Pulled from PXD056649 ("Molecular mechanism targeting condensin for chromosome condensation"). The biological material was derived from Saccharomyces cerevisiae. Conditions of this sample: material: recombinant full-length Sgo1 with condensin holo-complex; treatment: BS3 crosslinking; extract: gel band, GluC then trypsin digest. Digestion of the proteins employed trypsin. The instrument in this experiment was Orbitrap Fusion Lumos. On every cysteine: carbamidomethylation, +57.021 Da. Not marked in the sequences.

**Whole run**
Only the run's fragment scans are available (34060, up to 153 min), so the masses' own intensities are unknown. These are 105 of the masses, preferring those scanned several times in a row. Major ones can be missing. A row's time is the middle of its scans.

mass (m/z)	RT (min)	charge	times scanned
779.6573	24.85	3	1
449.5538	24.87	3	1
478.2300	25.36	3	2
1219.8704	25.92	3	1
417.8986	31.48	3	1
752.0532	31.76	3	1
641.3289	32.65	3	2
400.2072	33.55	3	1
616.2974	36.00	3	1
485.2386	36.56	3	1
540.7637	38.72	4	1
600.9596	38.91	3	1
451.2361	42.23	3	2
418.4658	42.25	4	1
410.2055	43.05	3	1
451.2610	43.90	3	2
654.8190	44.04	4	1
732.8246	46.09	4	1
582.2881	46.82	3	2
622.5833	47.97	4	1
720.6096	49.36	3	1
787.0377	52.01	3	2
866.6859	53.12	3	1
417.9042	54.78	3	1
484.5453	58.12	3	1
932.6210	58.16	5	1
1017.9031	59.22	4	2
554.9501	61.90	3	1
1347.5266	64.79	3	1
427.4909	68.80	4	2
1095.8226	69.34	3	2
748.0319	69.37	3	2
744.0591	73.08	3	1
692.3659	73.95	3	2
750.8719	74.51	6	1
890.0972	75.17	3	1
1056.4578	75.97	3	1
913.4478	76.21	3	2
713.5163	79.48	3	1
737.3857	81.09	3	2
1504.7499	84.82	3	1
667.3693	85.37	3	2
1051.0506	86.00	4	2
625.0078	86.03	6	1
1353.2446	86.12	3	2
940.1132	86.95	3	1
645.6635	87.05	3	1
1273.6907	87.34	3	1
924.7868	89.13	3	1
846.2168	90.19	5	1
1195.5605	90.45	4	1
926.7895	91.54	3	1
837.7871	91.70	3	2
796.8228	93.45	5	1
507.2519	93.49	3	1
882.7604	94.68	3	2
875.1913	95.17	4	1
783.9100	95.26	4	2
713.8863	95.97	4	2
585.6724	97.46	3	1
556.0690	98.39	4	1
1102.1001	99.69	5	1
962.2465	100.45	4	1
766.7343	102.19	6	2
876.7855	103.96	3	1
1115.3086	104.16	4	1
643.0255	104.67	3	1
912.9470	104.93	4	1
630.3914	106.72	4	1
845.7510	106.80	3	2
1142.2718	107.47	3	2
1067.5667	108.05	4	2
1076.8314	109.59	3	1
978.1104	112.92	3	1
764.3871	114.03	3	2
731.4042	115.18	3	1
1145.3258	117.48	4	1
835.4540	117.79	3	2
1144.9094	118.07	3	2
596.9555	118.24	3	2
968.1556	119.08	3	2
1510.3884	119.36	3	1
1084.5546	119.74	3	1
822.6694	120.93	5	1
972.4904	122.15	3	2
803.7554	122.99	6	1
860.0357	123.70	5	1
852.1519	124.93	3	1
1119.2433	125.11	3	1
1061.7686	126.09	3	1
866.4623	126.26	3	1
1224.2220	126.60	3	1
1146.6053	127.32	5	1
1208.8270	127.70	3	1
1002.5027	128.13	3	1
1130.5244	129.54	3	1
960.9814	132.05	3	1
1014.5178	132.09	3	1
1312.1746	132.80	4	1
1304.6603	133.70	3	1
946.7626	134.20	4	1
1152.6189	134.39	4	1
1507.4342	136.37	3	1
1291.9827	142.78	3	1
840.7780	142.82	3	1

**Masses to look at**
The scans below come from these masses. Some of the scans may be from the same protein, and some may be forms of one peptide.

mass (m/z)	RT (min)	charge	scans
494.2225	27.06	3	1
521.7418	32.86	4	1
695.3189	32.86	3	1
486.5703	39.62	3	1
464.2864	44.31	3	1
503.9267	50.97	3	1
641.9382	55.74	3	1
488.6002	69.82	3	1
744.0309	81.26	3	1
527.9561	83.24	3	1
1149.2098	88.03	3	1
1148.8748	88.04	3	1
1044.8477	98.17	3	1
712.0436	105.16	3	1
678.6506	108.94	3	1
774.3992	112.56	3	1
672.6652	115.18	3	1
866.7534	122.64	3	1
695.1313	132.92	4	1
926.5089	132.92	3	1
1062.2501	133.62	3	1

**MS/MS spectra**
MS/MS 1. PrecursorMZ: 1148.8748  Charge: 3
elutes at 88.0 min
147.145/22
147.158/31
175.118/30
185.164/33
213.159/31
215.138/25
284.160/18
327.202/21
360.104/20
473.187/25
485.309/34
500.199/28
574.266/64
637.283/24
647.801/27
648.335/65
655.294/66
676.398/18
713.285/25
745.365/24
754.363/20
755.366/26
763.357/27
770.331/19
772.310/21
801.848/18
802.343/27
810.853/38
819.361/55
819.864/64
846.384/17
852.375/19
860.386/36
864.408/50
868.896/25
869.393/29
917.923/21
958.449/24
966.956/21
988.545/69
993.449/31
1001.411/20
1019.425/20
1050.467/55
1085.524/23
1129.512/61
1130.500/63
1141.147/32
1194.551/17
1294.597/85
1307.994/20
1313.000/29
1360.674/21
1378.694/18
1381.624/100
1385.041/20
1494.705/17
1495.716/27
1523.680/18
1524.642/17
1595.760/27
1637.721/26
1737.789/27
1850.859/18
What each peak is: 648.335 = y6 | 763.357 = y7 +D | 864.408 = y8 +T | 993.449 = y9 +E | 1050.467 = y10 +G | 574.266 = y11²⁺ +P | 1294.597 = y12 +F | 647.801 = y12²⁺ | 1381.624 = y13 +S | 1494.705 = y14 +L | 1595.760 = y15 +T | 213.159 = b2 +VL | 327.202 = b3 +N | 1194.551 = b11 | 1637.721 = b15 | 819.361 = b15²⁺ | 868.896 = b16²⁺ +V | 846.384 = y8-H2O | 1129.512 = y11-H2O | 1130.500 = y11-NH3 | 810.853 = b15-NH3²⁺ | 860.386 = b16-NH3²⁺ | 966.956 = b18-H2O²⁺ | 185.164 = a2 | 215.138 = LT internal | 500.199 = PGETD internal | 819.864 = b15²⁺+i | 869.393 = b16²⁺+i | 1495.716 = y14+i
Best candidate: VLNGTEQNNSHVNDDVLTLSFPGETDSNATQK
Estimated confidence: 90%
Protein: Respiration factor 2 (RSF2, P46974)

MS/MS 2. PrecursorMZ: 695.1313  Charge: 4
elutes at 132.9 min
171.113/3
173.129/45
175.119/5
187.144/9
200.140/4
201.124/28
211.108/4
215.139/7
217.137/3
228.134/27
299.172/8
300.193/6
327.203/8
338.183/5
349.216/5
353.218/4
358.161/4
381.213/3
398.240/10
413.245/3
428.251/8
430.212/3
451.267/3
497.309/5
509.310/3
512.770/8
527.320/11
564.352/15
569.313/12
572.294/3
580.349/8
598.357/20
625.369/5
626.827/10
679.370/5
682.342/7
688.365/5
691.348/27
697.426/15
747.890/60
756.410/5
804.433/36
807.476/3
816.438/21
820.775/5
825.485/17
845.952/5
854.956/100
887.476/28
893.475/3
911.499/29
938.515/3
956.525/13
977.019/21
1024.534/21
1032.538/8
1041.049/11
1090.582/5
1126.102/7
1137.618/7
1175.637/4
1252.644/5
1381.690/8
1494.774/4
What each peak is: 175.119 = y1 +R | 338.183 = y2 +Y | 451.267 = y3 +I | 564.352 = y4 +L | 816.438 = y6 +HD | 887.476 = y7 +A | 1024.534 = y8 +H | 512.770 = y8²⁺ | 1137.618 = y9 +L | 569.313 = y9²⁺ | 1252.644 = y10 +D | 626.827 = y10²⁺ | 1381.690 = y11 +E | 691.348 = y11²⁺ | 1494.774 = y12 +I | 747.890 = y12²⁺ | 804.433 = y13²⁺ +L | 854.956 = y14²⁺ +T | 911.499 = y15²⁺ +I | 977.019 = y16²⁺ +M | 1041.049 = y17²⁺ +Q | 1090.582 = y18²⁺ +V | 1126.102 = y19²⁺ +A | 1175.637 = y20²⁺ +V | 201.124 = b2 +TV | 300.193 = b3 +V | 428.251 = b4 +Q | 527.320 = b5 +V | 598.357 = b6 +A | 697.426 = b7 +V | 825.485 = b8 +Q | 956.525 = b9 +M | 682.342 = y11-H2O²⁺ | 845.952 = y14-H2O²⁺ | 1032.538 = y17-NH3²⁺ | 509.310 = b5-H2O | 580.349 = b6-H2O | 807.476 = b8-H2O | 938.515 = b9-H2O | 173.129 = a2 | 171.113 = VA internal | 187.144 = IT-CO internal | 200.140 = VQ-CO internal | 215.139 = IT internal | 228.134 = VQ internal | 299.172 = QVA internal | 327.203 = VVQ internal | 358.161 = IED internal | 398.240 = VQVA internal | 430.212 = AVQM internal
Best candidate: TVVQVAVQMITLIEDLHAHDLIYR
Estimated confidence: 99%
Protein: Casein kinase I homolog 1 (YCK1, P23291) (or a close relative)

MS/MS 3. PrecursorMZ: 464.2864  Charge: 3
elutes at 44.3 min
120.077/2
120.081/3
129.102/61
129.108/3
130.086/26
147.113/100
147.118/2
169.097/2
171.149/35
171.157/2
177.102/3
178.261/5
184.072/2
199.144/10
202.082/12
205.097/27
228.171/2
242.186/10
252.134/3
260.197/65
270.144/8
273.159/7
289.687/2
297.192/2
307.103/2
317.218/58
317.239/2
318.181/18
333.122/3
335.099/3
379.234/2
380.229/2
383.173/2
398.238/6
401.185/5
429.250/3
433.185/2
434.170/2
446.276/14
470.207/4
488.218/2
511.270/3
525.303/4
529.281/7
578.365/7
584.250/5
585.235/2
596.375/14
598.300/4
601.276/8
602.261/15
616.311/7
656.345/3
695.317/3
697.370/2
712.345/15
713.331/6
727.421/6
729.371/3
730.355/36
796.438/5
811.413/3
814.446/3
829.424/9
What each peak is: none
Best candidate: not identified

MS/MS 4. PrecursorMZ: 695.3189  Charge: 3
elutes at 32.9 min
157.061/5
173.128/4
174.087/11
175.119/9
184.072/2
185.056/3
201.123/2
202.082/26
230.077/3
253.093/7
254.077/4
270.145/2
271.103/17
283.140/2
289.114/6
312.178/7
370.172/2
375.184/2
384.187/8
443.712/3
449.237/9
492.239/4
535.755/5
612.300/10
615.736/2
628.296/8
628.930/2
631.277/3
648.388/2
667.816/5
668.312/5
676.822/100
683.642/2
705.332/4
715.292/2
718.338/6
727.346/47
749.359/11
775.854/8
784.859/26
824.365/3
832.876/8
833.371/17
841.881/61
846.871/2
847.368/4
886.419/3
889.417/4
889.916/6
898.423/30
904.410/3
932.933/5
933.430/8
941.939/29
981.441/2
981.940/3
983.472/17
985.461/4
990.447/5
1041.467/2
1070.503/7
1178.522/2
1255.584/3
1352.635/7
What each peak is: 175.119 = y1 +R | 312.178 = y2 +H | 449.237 = y3 +H | 612.300 = y4 +Y | 749.359 = y5 +H | 375.184 = y5²⁺ | 886.419 = y6 +H | 443.712 = y6²⁺ | 983.472 = y7 +P | 492.239 = y7²⁺ | 1070.503 = y8 +S | 535.755 = y8²⁺ | 1255.584 = y10 +GQ | 628.296 = y10²⁺ | 1352.635 = y11 +P | 676.822 = y11²⁺ | 727.346 = y12²⁺ +T | 784.859 = y13²⁺ +D | 841.881 = y14²⁺ +N | 898.423 = y15²⁺ +L | 941.939 = y16²⁺ +S | 985.461 = y17²⁺ +S | 202.082 = b2 +NS | 289.114 = b3 +S | 667.816 = y11-H2O²⁺ | 718.338 = y12-H2O²⁺ | 775.854 = y13-H2O²⁺ | 832.876 = y14-H2O²⁺ | 833.371 = y14-NH3²⁺ | 889.417 = y15-H2O²⁺ | 889.916 = y15-NH3²⁺ | 932.933 = y16-H2O²⁺ | 933.430 = y16-NH3²⁺ | 184.072 = b2-H2O | 185.056 = b2-NH3 | 271.103 = b3-H2O | 384.187 = b4-H2O | 715.292 = b7-NH3 | 174.087 = a2 | 173.128 = SL-CO internal | 201.123 = SL internal | 230.077 = ND internal | 283.140 = PGQ internal | 370.172 = PGQS internal | 668.312 = y11-H2O²⁺+i
Best candidate: NSSLNDTPGQSPHHYHHR
Estimated confidence: 99%
Protein: Nitrogen permease regulator 3 (NPR3, P38742)

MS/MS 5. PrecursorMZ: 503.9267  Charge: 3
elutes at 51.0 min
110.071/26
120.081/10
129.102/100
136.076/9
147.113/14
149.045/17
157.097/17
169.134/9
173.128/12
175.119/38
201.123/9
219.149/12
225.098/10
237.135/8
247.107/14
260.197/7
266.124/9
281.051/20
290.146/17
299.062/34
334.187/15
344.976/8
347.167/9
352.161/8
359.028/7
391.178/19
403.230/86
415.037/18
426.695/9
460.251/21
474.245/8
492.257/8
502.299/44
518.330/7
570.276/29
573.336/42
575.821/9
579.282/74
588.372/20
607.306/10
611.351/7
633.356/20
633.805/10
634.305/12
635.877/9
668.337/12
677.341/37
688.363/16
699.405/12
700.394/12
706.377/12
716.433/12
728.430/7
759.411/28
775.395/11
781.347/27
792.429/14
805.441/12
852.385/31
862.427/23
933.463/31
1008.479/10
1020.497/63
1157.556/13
What each peak is: 175.119 = y1 +R | 290.146 = y2 +D | 403.230 = y3 +I | 502.299 = y4 +V | 573.336 = y5 +A | 688.363 = y6 +D | 775.395 = y7 +S | 862.427 = y8 +S | 933.463 = y9 +A | 1020.497 = y10 +S | 1157.556 = y11 +H | 579.282 = y11²⁺ | 677.341 = y13²⁺ +PV | 157.097 = b2 +GV | 1008.479 = b11 | 668.337 = b14²⁺ +VID | 570.276 = y11-H2O²⁺ | 129.102 = a2 | 225.098 = HS internal | 237.135 = VH internal | 334.187 = PVH internal | 492.257 = PVHSA internal | 110.071 = imm H
Best candidate: GVPVHSASSDAVIDR
Estimated confidence: 99%
Protein: Respiration factor 2 (RSF2, P46974)

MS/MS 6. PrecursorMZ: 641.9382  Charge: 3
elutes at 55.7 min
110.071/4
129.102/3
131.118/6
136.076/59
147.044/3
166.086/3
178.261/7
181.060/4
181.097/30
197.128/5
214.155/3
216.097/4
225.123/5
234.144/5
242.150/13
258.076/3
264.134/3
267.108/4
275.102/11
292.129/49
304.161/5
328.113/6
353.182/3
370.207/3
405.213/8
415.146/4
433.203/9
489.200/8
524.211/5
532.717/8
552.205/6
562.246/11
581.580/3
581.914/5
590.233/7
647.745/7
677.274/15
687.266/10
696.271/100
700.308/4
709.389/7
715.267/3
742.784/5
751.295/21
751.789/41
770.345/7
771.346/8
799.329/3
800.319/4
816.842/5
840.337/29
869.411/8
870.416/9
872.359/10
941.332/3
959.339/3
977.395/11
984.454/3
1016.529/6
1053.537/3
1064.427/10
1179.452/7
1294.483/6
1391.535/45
What each peak is: 304.161 = y2 +RE | 433.203 = y3 +E | 562.246 = y4 +E | 677.274 = y5 +D | 840.337 = y6 +Y | 977.395 = y7 +H | 489.200 = y7²⁺ | 1064.427 = y8 +S | 532.717 = y8²⁺ | 1179.452 = y9 +D | 590.233 = y9²⁺ | 1294.483 = y10 +D | 647.745 = y10²⁺ | 1391.535 = y11 +P | 696.271 = y11²⁺ | 816.842 = y13²⁺ +LQ | 292.129 = b2 +YQ | 405.213 = b3 +L | 687.266 = y11-H2O²⁺ | 751.295 = y12-H2O²⁺ | 751.789 = y12-NH3²⁺ | 872.359 = y14-NH3²⁺ | 275.102 = b2-NH3 | 264.134 = a2 | 214.155 = QL-CO internal | 242.150 = QL internal | 328.113 = PDD internal | 370.207 = QLQ internal | 415.146 = PDDS internal | 552.205 = PDDSH internal | 715.267 = PDDSHY internal | 110.071 = imm H | 136.076 = imm Y
Best candidate: YQLQPDDSHYDEERE
Estimated confidence: 99%
Protein: Casein kinase I homolog 2 (YCK2, P23292)

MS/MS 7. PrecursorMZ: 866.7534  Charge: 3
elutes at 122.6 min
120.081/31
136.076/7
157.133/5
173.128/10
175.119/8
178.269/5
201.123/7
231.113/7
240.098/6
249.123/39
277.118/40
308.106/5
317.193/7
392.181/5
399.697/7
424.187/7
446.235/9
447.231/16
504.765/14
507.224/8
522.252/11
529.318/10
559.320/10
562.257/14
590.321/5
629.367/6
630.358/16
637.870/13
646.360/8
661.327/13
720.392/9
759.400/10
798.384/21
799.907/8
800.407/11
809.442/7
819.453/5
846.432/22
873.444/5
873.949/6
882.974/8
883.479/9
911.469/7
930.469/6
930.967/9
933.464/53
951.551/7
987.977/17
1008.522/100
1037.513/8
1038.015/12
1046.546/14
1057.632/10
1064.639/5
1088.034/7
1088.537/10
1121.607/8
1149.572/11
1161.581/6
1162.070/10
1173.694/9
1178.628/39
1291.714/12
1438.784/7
What each peak is: 175.119 = y1 +R | 447.231 = y4 +SQG | 562.257 = y5 +D | 661.327 = y6 +V | 798.384 = y7 +H | 399.697 = y7²⁺ | 911.469 = y8 +I | 1008.522 = y9 +P | 504.765 = y9²⁺ | 1121.607 = y10 +L | 1178.628 = y11 +G | 1291.714 = y12 +L | 646.360 = y12²⁺ | 1438.784 = y13 +F | 799.907 = y14²⁺ +C | 873.444 = y15²⁺ +F | 930.469 = y16²⁺ +N | 987.977 = y17²⁺ +D | 1037.513 = y18²⁺ +V | 1088.034 = y19²⁺ +T | 1161.581 = y20²⁺ +F | 277.118 = b2 +FE | 424.187 = b3 +F | 507.224 = b4-H2O | 249.123 = a2 | 173.128 = TV-CO internal | 201.123 = TV internal | 308.106 = FC internal | 120.081 = imm F | 800.407 = y14²⁺+i | 873.949 = y15²⁺+i | 930.967 = y16²⁺+i | 1038.015 = y18²⁺+i | 1088.537 = y19²⁺+i
Best candidate: FEFTVDNFCFLGLPIHVDSQGR
Estimated confidence: 99%
Protein: Nitrogen permease regulator 3 (NPR3, P38742)

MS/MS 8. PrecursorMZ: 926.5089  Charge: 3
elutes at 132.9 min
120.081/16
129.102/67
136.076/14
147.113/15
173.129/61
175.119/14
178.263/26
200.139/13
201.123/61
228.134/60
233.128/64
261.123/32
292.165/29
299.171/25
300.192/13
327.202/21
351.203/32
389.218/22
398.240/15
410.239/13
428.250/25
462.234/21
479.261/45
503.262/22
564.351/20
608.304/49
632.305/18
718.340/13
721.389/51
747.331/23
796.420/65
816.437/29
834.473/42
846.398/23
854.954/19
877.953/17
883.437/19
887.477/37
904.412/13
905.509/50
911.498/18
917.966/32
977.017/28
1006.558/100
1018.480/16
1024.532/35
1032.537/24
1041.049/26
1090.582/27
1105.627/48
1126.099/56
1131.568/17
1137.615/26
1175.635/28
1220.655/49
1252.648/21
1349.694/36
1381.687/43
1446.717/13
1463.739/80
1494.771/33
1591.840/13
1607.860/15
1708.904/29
The same neutral mass as scan 2, in a different charge state and at about the same time. The peaks in common include scan 2's y12, y14²⁺, y15²⁺, y16²⁺, y17²⁺, y18²⁺, y19²⁺ and y20²⁺.
What each peak is: 175.119 = y1 +R | 564.351 = y4 +LIY | 816.437 = y6 +HD | 887.477 = y7 +A | 1024.532 = y8 +H | 1137.615 = y9 +L | 1252.648 = y10 +D | 1381.687 = y11 +E | 1494.771 = y12 +I | 1607.860 = y13 +L | 1708.904 = y14 +T | 854.954 = y14²⁺ | 911.498 = y15²⁺ +I | 977.017 = y16²⁺ +M | 1041.049 = y17²⁺ +Q | 1090.582 = y18²⁺ +V | 1126.099 = y19²⁺ +A | 1175.635 = y20²⁺ +V | 201.123 = b2 +TV | 300.192 = b3 +V | 428.250 = b4 +Q | 1032.537 = y17-NH3²⁺ | 410.239 = b4-H2O | 173.129 = a2 | 299.171 = QVA internal | 327.202 = VVQ internal | 398.240 = VQVA internal | 479.261 = HDLI internal | 136.076 = imm Y
Best candidate: TVVQVAVQMITLIEDLHAHDLIYR
Estimated confidence: 99%
Protein: Casein kinase I homolog 1 (YCK1, P23291) (or a close relative)

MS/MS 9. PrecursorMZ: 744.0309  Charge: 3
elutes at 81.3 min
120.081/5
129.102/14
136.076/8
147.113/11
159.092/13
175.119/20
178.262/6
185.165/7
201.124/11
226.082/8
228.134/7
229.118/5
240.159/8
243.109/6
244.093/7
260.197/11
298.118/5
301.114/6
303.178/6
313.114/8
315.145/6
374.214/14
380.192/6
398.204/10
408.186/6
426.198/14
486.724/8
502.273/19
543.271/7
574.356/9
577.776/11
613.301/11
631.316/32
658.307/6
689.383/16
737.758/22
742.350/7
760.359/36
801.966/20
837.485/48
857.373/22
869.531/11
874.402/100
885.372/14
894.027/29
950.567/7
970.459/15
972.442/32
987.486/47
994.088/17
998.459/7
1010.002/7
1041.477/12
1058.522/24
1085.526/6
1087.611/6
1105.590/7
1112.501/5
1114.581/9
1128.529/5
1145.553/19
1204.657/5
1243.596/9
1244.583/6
What each peak is: 175.119 = y1 +R | 303.178 = y2 +Q | 374.214 = y3 +A | 502.273 = y4 +Q | 631.316 = y5 +E | 760.359 = y6 +E | 874.402 = y7 +N | 987.486 = y8 +L | 1058.522 = y9 +A | 1145.553 = y10 +S | 315.145 = b2 +WQ | 972.442 = b8 | 486.724 = b8²⁺ | 1085.526 = b9 +L | 543.271 = b9²⁺ | 1243.596 = b11 +SA | 613.301 = y5-H2O | 742.350 = y6-H2O | 857.373 = y7-NH3 | 970.459 = y8-NH3 | 1128.529 = y10-NH3 | 298.118 = b2-NH3 | 577.776 = b10-H2O²⁺ | 201.124 = LS internal | 228.134 = LN internal | 229.118 = LD internal | 244.093 = QD internal | 159.092 = imm W
Best candidate: WQDKDALDLSALNEEQAQR
Estimated confidence: 99%
Protein: Respiration factor 2 (RSF2, P46974)

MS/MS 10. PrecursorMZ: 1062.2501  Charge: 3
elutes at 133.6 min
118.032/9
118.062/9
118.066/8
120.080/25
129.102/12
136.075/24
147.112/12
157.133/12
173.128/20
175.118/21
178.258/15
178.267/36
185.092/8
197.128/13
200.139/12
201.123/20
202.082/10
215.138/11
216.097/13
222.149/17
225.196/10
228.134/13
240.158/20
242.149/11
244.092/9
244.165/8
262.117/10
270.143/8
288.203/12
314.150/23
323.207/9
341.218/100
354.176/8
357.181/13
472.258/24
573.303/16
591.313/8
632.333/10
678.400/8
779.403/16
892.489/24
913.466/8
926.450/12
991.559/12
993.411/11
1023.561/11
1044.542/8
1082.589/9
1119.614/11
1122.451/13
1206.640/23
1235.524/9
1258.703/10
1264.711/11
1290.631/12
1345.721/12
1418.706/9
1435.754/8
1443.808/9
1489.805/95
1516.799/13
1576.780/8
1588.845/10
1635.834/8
What each peak is: 175.118 = y1 +R | 288.203 = y2 +L | 632.333 = y5 +TNE | 779.403 = y6 +F | 892.489 = y7 +L | 991.559 = y8 +V | 1119.614 = y9 +Q | 1206.640 = y10 +S | 1489.805 = y13 +PSV | 242.149 = b2 +QL | 1264.711 = b12 | 341.218 = QVL internal | 120.080 = imm F
Best candidate: QLPVLTPSDLLSPFSVPSVSQVLFTNELR as its M+1 isotope
Estimated confidence: 85%
Close rivals: QLVPLTPSDLLSPFSVPSVSQVLFTNELR as its M+1 isotope (5%)
Protein: Respiration factor 2 (RSF2, P46974)

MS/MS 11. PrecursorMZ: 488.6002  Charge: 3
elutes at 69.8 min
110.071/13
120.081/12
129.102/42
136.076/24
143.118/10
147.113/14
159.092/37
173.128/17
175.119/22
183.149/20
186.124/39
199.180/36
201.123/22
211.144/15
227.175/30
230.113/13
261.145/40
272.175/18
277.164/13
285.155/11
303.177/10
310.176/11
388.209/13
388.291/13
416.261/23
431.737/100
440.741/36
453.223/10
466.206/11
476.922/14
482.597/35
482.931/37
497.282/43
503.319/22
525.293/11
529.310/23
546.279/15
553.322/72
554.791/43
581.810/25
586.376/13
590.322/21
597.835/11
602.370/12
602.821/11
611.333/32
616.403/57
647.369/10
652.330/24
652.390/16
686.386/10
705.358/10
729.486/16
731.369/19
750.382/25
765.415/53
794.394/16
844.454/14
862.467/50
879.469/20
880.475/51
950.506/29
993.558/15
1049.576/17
What each peak is: 175.119 = y1 +R | 303.177 = y2 +Q | 416.261 = y3 +L | 553.322 = y4 +H | 277.164 = y4²⁺ | 652.390 = y5 +V | 880.475 = y7 +NN | 440.741 = y7²⁺ | 993.558 = y8 +I | 497.282 = y8²⁺ | 590.322 = y9²⁺ +W | 285.155 = b3 +QGV | 581.810 = y9-NH3²⁺ | 453.223 = b4-H2O | 794.394 = b7-H2O | 482.597 = parent-H2O³⁺ | 110.071 = imm H | 159.092 = imm W | 482.931 = parent-H2O³⁺+i
Best candidate: QGVWINNVHLQR
Estimated confidence: 99%
Protein: Target of rapamycin complex 1 subunit KOG1 (KOG1, P38873)

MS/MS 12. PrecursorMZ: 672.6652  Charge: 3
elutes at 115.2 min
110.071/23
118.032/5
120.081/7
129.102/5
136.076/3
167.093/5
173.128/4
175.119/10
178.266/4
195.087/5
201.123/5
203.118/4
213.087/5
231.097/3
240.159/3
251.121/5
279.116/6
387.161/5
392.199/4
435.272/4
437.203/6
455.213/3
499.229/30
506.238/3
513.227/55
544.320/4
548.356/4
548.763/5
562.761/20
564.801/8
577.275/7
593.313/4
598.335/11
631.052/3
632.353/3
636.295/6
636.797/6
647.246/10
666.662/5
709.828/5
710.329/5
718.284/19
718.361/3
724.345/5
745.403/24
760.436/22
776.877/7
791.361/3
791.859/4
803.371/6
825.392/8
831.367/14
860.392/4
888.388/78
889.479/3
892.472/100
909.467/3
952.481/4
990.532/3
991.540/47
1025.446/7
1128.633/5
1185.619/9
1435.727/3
What each peak is: 175.119 = y1 +R | 435.272 = y3 +FL | 598.335 = y4 +Y | 745.403 = y5 +F | 892.472 = y6 +F | 991.540 = y7 +V | 564.801 = y8²⁺ +H | 1185.619 = y9 +G | 593.313 = y9²⁺ | 387.161 = b3 +RDD | 647.246 = b5 +ME | 718.284 = b6 +A | 831.367 = b7 +L | 888.388 = b8 +G | 1025.446 = b9 +H | 513.227 = b9²⁺ | 562.761 = b10²⁺ +V | 636.295 = b11²⁺ +F | 709.828 = b12²⁺ +F | 791.361 = b13²⁺ +Y | 803.371 = a7 | 860.392 = a8 | 666.662 = parent-H2O³⁺ | 167.093 = GH-CO internal | 195.087 = GH internal | 110.071 = imm H | 120.081 = imm F | 136.076 = imm Y | 636.797 = b11²⁺+i | 710.329 = b12²⁺+i | 791.859 = b13²⁺+i
Best candidate: RDDMEALGHVFFYFLR
Estimated confidence: 99%
Protein: Casein kinase I homolog 1 (YCK1, P23291)

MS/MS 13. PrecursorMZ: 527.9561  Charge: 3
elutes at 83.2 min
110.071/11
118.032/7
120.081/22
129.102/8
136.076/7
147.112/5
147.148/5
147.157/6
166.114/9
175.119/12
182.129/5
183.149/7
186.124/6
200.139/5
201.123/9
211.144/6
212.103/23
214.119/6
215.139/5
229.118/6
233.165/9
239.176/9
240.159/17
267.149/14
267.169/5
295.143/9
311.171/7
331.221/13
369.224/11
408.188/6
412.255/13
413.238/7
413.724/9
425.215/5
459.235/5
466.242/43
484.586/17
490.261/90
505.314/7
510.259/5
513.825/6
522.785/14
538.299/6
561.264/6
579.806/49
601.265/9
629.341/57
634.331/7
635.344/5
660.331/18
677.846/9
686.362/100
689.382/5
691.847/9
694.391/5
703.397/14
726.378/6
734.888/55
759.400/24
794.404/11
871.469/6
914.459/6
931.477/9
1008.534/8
What each peak is: 175.119 = y1 +R | 331.221 = y2 +R | 166.114 = y2²⁺ | 931.477 = y8 | 466.242 = y8²⁺ | 522.785 = y9²⁺ +I | 579.806 = y10²⁺ +N | 629.341 = y11²⁺ +V | 686.362 = y12²⁺ +N | 734.888 = y13²⁺ +P | 490.261 = y13³⁺ | 211.144 = b2 +IP | 538.299 = b5 +NVN | 759.400 = y6-H2O | 914.459 = y8-NH3 | 677.846 = y12-NH3²⁺ | 726.378 = y13-NH3²⁺ | 183.149 = a2 | 186.124 = NV-CO internal | 201.123 = LS internal | 212.103 = PN internal | 214.119 = NV internal | 311.171 = PNV internal | 425.215 = PNVN internal | 601.265 = PGMLSD internal
Best candidate: IPNVNIPGMLSDRR
Estimated confidence: 99%
Protein: Target of rapamycin complex 1 subunit KOG1 (KOG1, P38873)

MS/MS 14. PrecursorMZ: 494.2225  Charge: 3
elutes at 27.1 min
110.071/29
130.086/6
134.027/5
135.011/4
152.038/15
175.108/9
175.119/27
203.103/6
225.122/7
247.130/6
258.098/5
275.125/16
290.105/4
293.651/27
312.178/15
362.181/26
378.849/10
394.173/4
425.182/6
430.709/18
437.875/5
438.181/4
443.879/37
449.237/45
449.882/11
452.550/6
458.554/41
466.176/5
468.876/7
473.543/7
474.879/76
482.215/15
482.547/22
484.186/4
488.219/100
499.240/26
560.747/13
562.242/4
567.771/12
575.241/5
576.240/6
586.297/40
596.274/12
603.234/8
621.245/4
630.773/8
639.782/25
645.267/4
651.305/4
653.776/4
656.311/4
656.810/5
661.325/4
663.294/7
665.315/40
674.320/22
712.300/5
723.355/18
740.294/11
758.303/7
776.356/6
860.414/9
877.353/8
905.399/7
What each peak is: 175.119 = y1 +R | 661.325 = y5 | 776.356 = y6 +D | 905.399 = y7 +E | 560.747 = y9²⁺ +SQ | 596.274 = y10²⁺ +A | 639.782 = y11²⁺ +S | 203.103 = b2 +TT | 653.776 = b12²⁺ | 630.773 = y11-H2O²⁺ | 645.267 = b12-NH3²⁺ | 175.108 = a2 | 488.219 = parent-H2O³⁺
Best candidate: TTSASQEDNDEKR
Estimated confidence: 99%
Protein: Transcriptional regulatory protein LGE1 (LGE1, Q02796)

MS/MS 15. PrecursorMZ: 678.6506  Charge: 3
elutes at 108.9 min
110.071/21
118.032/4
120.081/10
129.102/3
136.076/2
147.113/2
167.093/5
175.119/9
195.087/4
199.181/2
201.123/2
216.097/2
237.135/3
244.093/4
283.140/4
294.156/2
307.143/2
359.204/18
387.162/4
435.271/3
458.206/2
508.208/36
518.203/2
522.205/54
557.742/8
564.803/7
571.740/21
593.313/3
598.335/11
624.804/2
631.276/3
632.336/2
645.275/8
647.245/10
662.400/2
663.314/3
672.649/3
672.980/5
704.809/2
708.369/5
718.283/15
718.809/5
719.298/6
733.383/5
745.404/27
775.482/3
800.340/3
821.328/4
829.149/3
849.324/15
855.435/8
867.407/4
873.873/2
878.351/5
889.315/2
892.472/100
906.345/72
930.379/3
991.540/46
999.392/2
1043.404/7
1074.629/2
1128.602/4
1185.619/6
What each peak is: 175.119 = y1 +R | 435.271 = y3 +FL | 598.335 = y4 +Y | 745.404 = y5 +F | 892.472 = y6 +F | 991.540 = y7 +V | 1128.602 = y8 +H | 564.803 = y8²⁺ | 1185.619 = y9 +G | 593.313 = y9²⁺ | 387.162 = b3 +RDD | 518.203 = b4 +M | 647.245 = b5 +E | 718.283 = b6 +A | 849.324 = b7 +M | 906.345 = b8 +G | 1043.404 = b9 +H | 522.205 = b9²⁺ | 571.740 = b10²⁺ +V | 645.275 = b11²⁺ +F | 718.809 = b12²⁺ +F | 800.340 = b13²⁺ +Y | 873.873 = b14²⁺ +F | 889.315 = b8-NH3 | 821.328 = a7 | 878.351 = a8 | 672.649 = parent-H2O³⁺ | 672.980 = parent-NH3³⁺ | 167.093 = GH-CO internal | 195.087 = GH internal | 237.135 = HV internal | 294.156 = GHV internal | 458.206 = FFY internal | 110.071 = imm H | 120.081 = imm F | 136.076 = imm Y
Best candidate: RDDMEAMGHVFFYFLR
Estimated confidence: 99%
Protein: Casein kinase I homolog 2 (YCK2, P23292)

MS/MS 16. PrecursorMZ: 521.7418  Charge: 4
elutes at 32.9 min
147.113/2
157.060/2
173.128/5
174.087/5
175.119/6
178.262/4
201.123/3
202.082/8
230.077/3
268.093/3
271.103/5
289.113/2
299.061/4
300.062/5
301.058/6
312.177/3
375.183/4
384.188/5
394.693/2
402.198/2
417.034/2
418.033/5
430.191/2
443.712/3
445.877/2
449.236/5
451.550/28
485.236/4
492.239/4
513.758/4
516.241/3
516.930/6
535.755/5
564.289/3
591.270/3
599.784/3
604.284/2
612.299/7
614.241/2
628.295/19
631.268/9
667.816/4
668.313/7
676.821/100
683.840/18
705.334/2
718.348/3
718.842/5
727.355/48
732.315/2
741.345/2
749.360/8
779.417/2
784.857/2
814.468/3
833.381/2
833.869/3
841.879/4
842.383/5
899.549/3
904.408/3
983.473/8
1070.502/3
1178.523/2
Same neutral mass as scan 4, in a different charge state and at about the same time. The peaks in common include scan 4's y7, y7²⁺, y8, y8²⁺, y10²⁺, y11²⁺, y13²⁺ and y14²⁺.
What each peak is: 175.119 = y1 +R | 312.177 = y2 +H | 449.236 = y3 +H | 612.299 = y4 +Y | 749.360 = y5 +H | 375.183 = y5²⁺ | 443.712 = y6²⁺ +H | 983.473 = y7 +P | 492.239 = y7²⁺ | 1070.502 = y8 +S | 535.755 = y8²⁺ | 599.784 = y9²⁺ +Q | 628.295 = y10²⁺ +G | 676.821 = y11²⁺ +P | 451.550 = y11³⁺ | 485.236 = y12³⁺ +T | 784.857 = y13²⁺ +D | 841.879 = y14²⁺ +N | 202.082 = b2 +NS | 289.113 = b3 +S | 402.198 = b4 +L | 516.241 = b5 +N | 631.268 = b6 +D | 732.315 = b7 +T | 591.270 = y9-NH3²⁺ | 667.816 = y11-H2O²⁺ | 668.313 = y11-NH3²⁺ | 271.103 = b3-H2O | 384.188 = b4-H2O | 614.241 = b6-NH3 | 174.087 = a2 | 173.128 = SL-CO internal | 201.123 = SL internal | 230.077 = ND internal | 430.191 = SLND internal | 604.284 = PGQSPH internal | 842.383 = y14²⁺+i
Best candidate: NSSLNDTPGQSPHHYHHR
Estimated confidence: 99%
Protein: Nitrogen permease regulator 3 (NPR3, P38742)

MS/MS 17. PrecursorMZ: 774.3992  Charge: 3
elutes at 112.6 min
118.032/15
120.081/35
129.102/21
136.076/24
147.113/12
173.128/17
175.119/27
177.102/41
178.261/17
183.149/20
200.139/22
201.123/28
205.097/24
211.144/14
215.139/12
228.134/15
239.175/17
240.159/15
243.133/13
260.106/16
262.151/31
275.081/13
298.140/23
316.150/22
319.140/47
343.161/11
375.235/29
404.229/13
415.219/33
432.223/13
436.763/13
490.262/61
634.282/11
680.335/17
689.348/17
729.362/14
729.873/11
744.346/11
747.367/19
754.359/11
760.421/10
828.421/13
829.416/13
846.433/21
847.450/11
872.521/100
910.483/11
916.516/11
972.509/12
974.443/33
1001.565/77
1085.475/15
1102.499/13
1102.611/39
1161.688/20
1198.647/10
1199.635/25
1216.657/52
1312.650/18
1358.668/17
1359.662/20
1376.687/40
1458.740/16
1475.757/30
What each peak is: 147.113 = y1 +K | 754.359 = y6 | 974.443 = y8 +GY | 1102.499 = y9 +Q | 1312.650 = y11 +PI | 129.102 = y1-H2O | 1085.475 = y9-NH3 | 136.076 = imm Y
Best candidate: YTYIVSPLAPIQGYTIDDYK as its M+1 isotope
Estimated confidence: 70%
Protein: Nitrogen permease regulator 3 (NPR3, P38742), if the peptide is right

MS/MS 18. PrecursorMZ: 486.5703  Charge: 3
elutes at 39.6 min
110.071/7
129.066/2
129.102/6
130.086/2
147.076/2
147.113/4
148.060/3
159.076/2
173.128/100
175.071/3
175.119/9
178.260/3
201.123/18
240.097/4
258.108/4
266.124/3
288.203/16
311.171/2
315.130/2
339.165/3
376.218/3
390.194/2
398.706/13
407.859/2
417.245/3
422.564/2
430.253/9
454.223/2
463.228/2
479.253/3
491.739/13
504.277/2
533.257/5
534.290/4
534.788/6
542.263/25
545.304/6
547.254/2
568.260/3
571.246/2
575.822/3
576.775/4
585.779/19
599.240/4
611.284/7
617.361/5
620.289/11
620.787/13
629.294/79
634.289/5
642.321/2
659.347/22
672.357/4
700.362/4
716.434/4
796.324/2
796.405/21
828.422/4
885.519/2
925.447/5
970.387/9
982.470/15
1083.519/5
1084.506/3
What each peak is: 175.119 = y1 +R | 288.203 = y2 +L | 417.245 = y3 +E | 545.304 = y4 +Q | 659.347 = y5 +N | 796.405 = y6 +H | 398.706 = y6²⁺ | 925.447 = y7 +E | 463.228 = y7²⁺ | 982.470 = y8 +G | 491.739 = y8²⁺ | 1083.519 = y9 +T | 542.263 = y9²⁺ | 585.779 = y10²⁺ +S | 629.294 = y11²⁺ +S | 201.123 = b2 +SL | 533.257 = b6 | 642.321 = y5-NH3 | 390.194 = y6-NH3²⁺ | 454.223 = y7-H2O²⁺ | 576.775 = y10-H2O²⁺ | 620.289 = y11-H2O²⁺ | 620.787 = y11-NH3²⁺ | 173.128 = a2 | 147.076 = SS-CO internal | 159.076 = TG internal | 175.071 = SS internal | 240.097 = QE-H2O internal | 258.108 = QE internal | 110.071 = imm H
Best candidate: SLSSTGEHNQELR
Estimated confidence: 99%
Protein: Nitrogen permease regulator 3 (NPR3, P38742)

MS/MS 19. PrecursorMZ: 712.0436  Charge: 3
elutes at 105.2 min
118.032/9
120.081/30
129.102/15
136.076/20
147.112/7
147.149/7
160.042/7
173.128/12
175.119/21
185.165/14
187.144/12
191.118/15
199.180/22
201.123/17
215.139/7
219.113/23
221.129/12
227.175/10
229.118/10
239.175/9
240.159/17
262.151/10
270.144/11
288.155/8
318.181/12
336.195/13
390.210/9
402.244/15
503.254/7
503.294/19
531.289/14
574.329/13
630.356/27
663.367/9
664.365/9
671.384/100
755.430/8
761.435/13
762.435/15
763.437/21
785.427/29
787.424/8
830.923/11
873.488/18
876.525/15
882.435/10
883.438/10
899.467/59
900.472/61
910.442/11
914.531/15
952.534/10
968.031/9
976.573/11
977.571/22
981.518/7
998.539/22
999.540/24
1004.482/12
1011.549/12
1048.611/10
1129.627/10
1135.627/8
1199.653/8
What each peak is: 175.119 = y1 +R | 262.151 = y2 +S | 390.210 = y3 +Q | 503.294 = y4 +L | 574.329 = y5 +A | 671.384 = y6 +P | 336.195 = y6²⁺ | 785.427 = y7 +N | 899.467 = y8 +N | 998.539 = y9 +V | 219.113 = b2 +FA | 318.181 = b3 +V | 882.435 = y8-NH3 | 981.518 = y9-NH3 | 1004.482 = b10-H2O | 191.118 = a2 | 120.081 = imm F | 883.438 = y8-NH3+i | 900.472 = y8+i | 999.540 = y9+i
Best candidate: FAVANLSTMSLVNNPALQSR as its M+1 isotope
Estimated confidence: 99%
Protein: Target of rapamycin complex 1 subunit KOG1 (KOG1, P38873)

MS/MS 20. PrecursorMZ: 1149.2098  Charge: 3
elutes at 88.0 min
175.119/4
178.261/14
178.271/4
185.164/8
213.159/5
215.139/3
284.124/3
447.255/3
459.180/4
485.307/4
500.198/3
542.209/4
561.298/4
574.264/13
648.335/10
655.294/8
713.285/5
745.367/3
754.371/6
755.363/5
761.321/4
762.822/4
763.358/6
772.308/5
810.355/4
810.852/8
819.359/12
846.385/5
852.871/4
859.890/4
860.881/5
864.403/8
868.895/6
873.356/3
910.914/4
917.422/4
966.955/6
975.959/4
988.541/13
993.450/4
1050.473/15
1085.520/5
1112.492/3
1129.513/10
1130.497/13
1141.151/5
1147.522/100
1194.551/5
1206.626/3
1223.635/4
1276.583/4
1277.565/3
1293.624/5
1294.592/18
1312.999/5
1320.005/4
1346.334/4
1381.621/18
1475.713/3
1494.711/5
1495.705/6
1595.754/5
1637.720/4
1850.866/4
What each peak is: 447.255 = y4 | 561.298 = y5 +N | 648.335 = y6 +S | 763.358 = y7 +D | 864.403 = y8 +T | 993.450 = y9 +E | 1050.473 = y10 +G | 1147.522 = y11 +P | 574.264 = y11²⁺ | 1294.592 = y12 +F | 1381.621 = y13 +S | 1494.711 = y14 +L | 1595.754 = y15 +T | 213.159 = b2 +VL | 1194.551 = b11 | 1293.624 = b12 +V | 1637.720 = b15 +NDD | 819.359 = b15²⁺ | 868.895 = b16²⁺ +V | 975.959 = b18²⁺ +LT | 846.385 = y8-H2O | 1129.513 = y11-H2O | 1130.497 = y11-NH3 | 1277.565 = y12-NH3 | 1276.583 = b12-NH3 | 810.355 = b15-H2O²⁺ | 810.852 = b15-NH3²⁺ | 859.890 = b16-H2O²⁺ | 966.955 = b18-H2O²⁺ | 185.164 = a2 | 215.139 = LT internal | 284.124 = PGE internal | 500.198 = PGETD internal | 1495.705 = y14+i
Best candidate: VLNGTEQNNSHVNDDVLTLSFPGETDSNATQK as its M+1 isotope
Estimated confidence: 99%
Protein: Respiration factor 2 (RSF2, P46974)

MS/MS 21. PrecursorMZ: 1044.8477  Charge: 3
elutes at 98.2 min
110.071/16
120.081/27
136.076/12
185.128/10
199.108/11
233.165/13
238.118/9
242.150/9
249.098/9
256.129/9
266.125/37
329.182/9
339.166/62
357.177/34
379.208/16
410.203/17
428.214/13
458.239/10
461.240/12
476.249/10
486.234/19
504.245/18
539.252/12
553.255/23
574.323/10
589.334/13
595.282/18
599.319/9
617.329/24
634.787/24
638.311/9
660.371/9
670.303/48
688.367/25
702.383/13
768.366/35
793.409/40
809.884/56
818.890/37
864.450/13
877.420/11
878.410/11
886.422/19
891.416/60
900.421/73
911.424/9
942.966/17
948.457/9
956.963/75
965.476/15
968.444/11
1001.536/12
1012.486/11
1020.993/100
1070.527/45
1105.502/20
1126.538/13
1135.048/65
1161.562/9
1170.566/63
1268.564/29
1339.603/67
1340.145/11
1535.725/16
What each peak is: none
Best candidate: no confident match

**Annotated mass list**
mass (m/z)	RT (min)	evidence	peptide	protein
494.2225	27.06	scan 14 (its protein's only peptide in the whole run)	TTSASQEDNDEKR	LGE1 (rests on one peptide)
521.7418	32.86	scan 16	NSSLNDTPGQSPHHYHHR	NPR3
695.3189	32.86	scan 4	NSSLNDTPGQSPHHYHHR	NPR3
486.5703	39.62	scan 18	SLSSTGEHNQELR	NPR3
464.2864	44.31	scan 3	unknown	-
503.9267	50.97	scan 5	GVPVHSASSDAVIDR	RSF2
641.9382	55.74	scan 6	YQLQPDDSHYDEERE	YCK2
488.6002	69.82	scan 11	QGVWINNVHLQR	KOG1
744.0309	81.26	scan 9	WQDKDALDLSALNEEQAQR	RSF2
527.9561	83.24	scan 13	IPNVNIPGMLSDRR	KOG1
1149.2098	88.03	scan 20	VLNGTEQNNSHVNDDVLTLSFPGETDSNATQK as its M+1 isotope	RSF2
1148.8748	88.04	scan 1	VLNGTEQNNSHVNDDVLTLSFPGETDSNATQK	RSF2
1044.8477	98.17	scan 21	unknown	-
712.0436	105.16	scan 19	FAVANLSTMSLVNNPALQSR as its M+1 isotope	KOG1
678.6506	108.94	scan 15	RDDMEAMGHVFFYFLR	YCK2
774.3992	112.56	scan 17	YTYIVSPLAPIQGYTIDDYK as its M+1 isotope (uncertain)	NPR3, if the peptide is right
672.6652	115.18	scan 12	RDDMEALGHVFFYFLR	YCK1
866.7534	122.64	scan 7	FEFTVDNFCFLGLPIHVDSQGR	NPR3
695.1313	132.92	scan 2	TVVQVAVQMITLIEDLHAHDLIYR	YCK1 (or a close relative)
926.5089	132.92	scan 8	TVVQVAVQMITLIEDLHAHDLIYR	YCK1 (or a close relative)
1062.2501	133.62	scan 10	QLPVLTPSDLLSPFSVPSVSQVLFTNELR as its M+1 isotope	RSF2

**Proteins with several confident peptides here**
- Scans 1, 5, 9, 10 and 20: 4 peptides of Respiration factor 2 (RSF2, P46974). These scans cover residues 315-329, 711-771 and 1298-1316 of its 1380 residues.
- Scans 2, 8 and 12: 2 peptides of Casein kinase I homolog 1 (YCK1, P23291). These scans cover residues 164-187 and 255-270 of its 538 residues. 1 of the peptides could also come from a close relative.
- Scans 4, 7, 16 and 18: 3 peptides of Nitrogen permease regulator 3 (NPR3, P38742). These scans cover residues 312-342 and 420-441 of its 1146 residues. Scan 17 may belong here too.
- Scans 6 and 15: 2 peptides of Casein kinase I homolog 2 (YCK2, P23292). These scans cover residues 262-277 and 448-462 of its 546 residues.
- Scans 11, 13 and 19: 3 peptides of Target of rapamycin complex 1 subunit KOG1 (KOG1, P38873). These scans cover residues 335-348, 485-504 and 1401-1412 of its 1557 residues.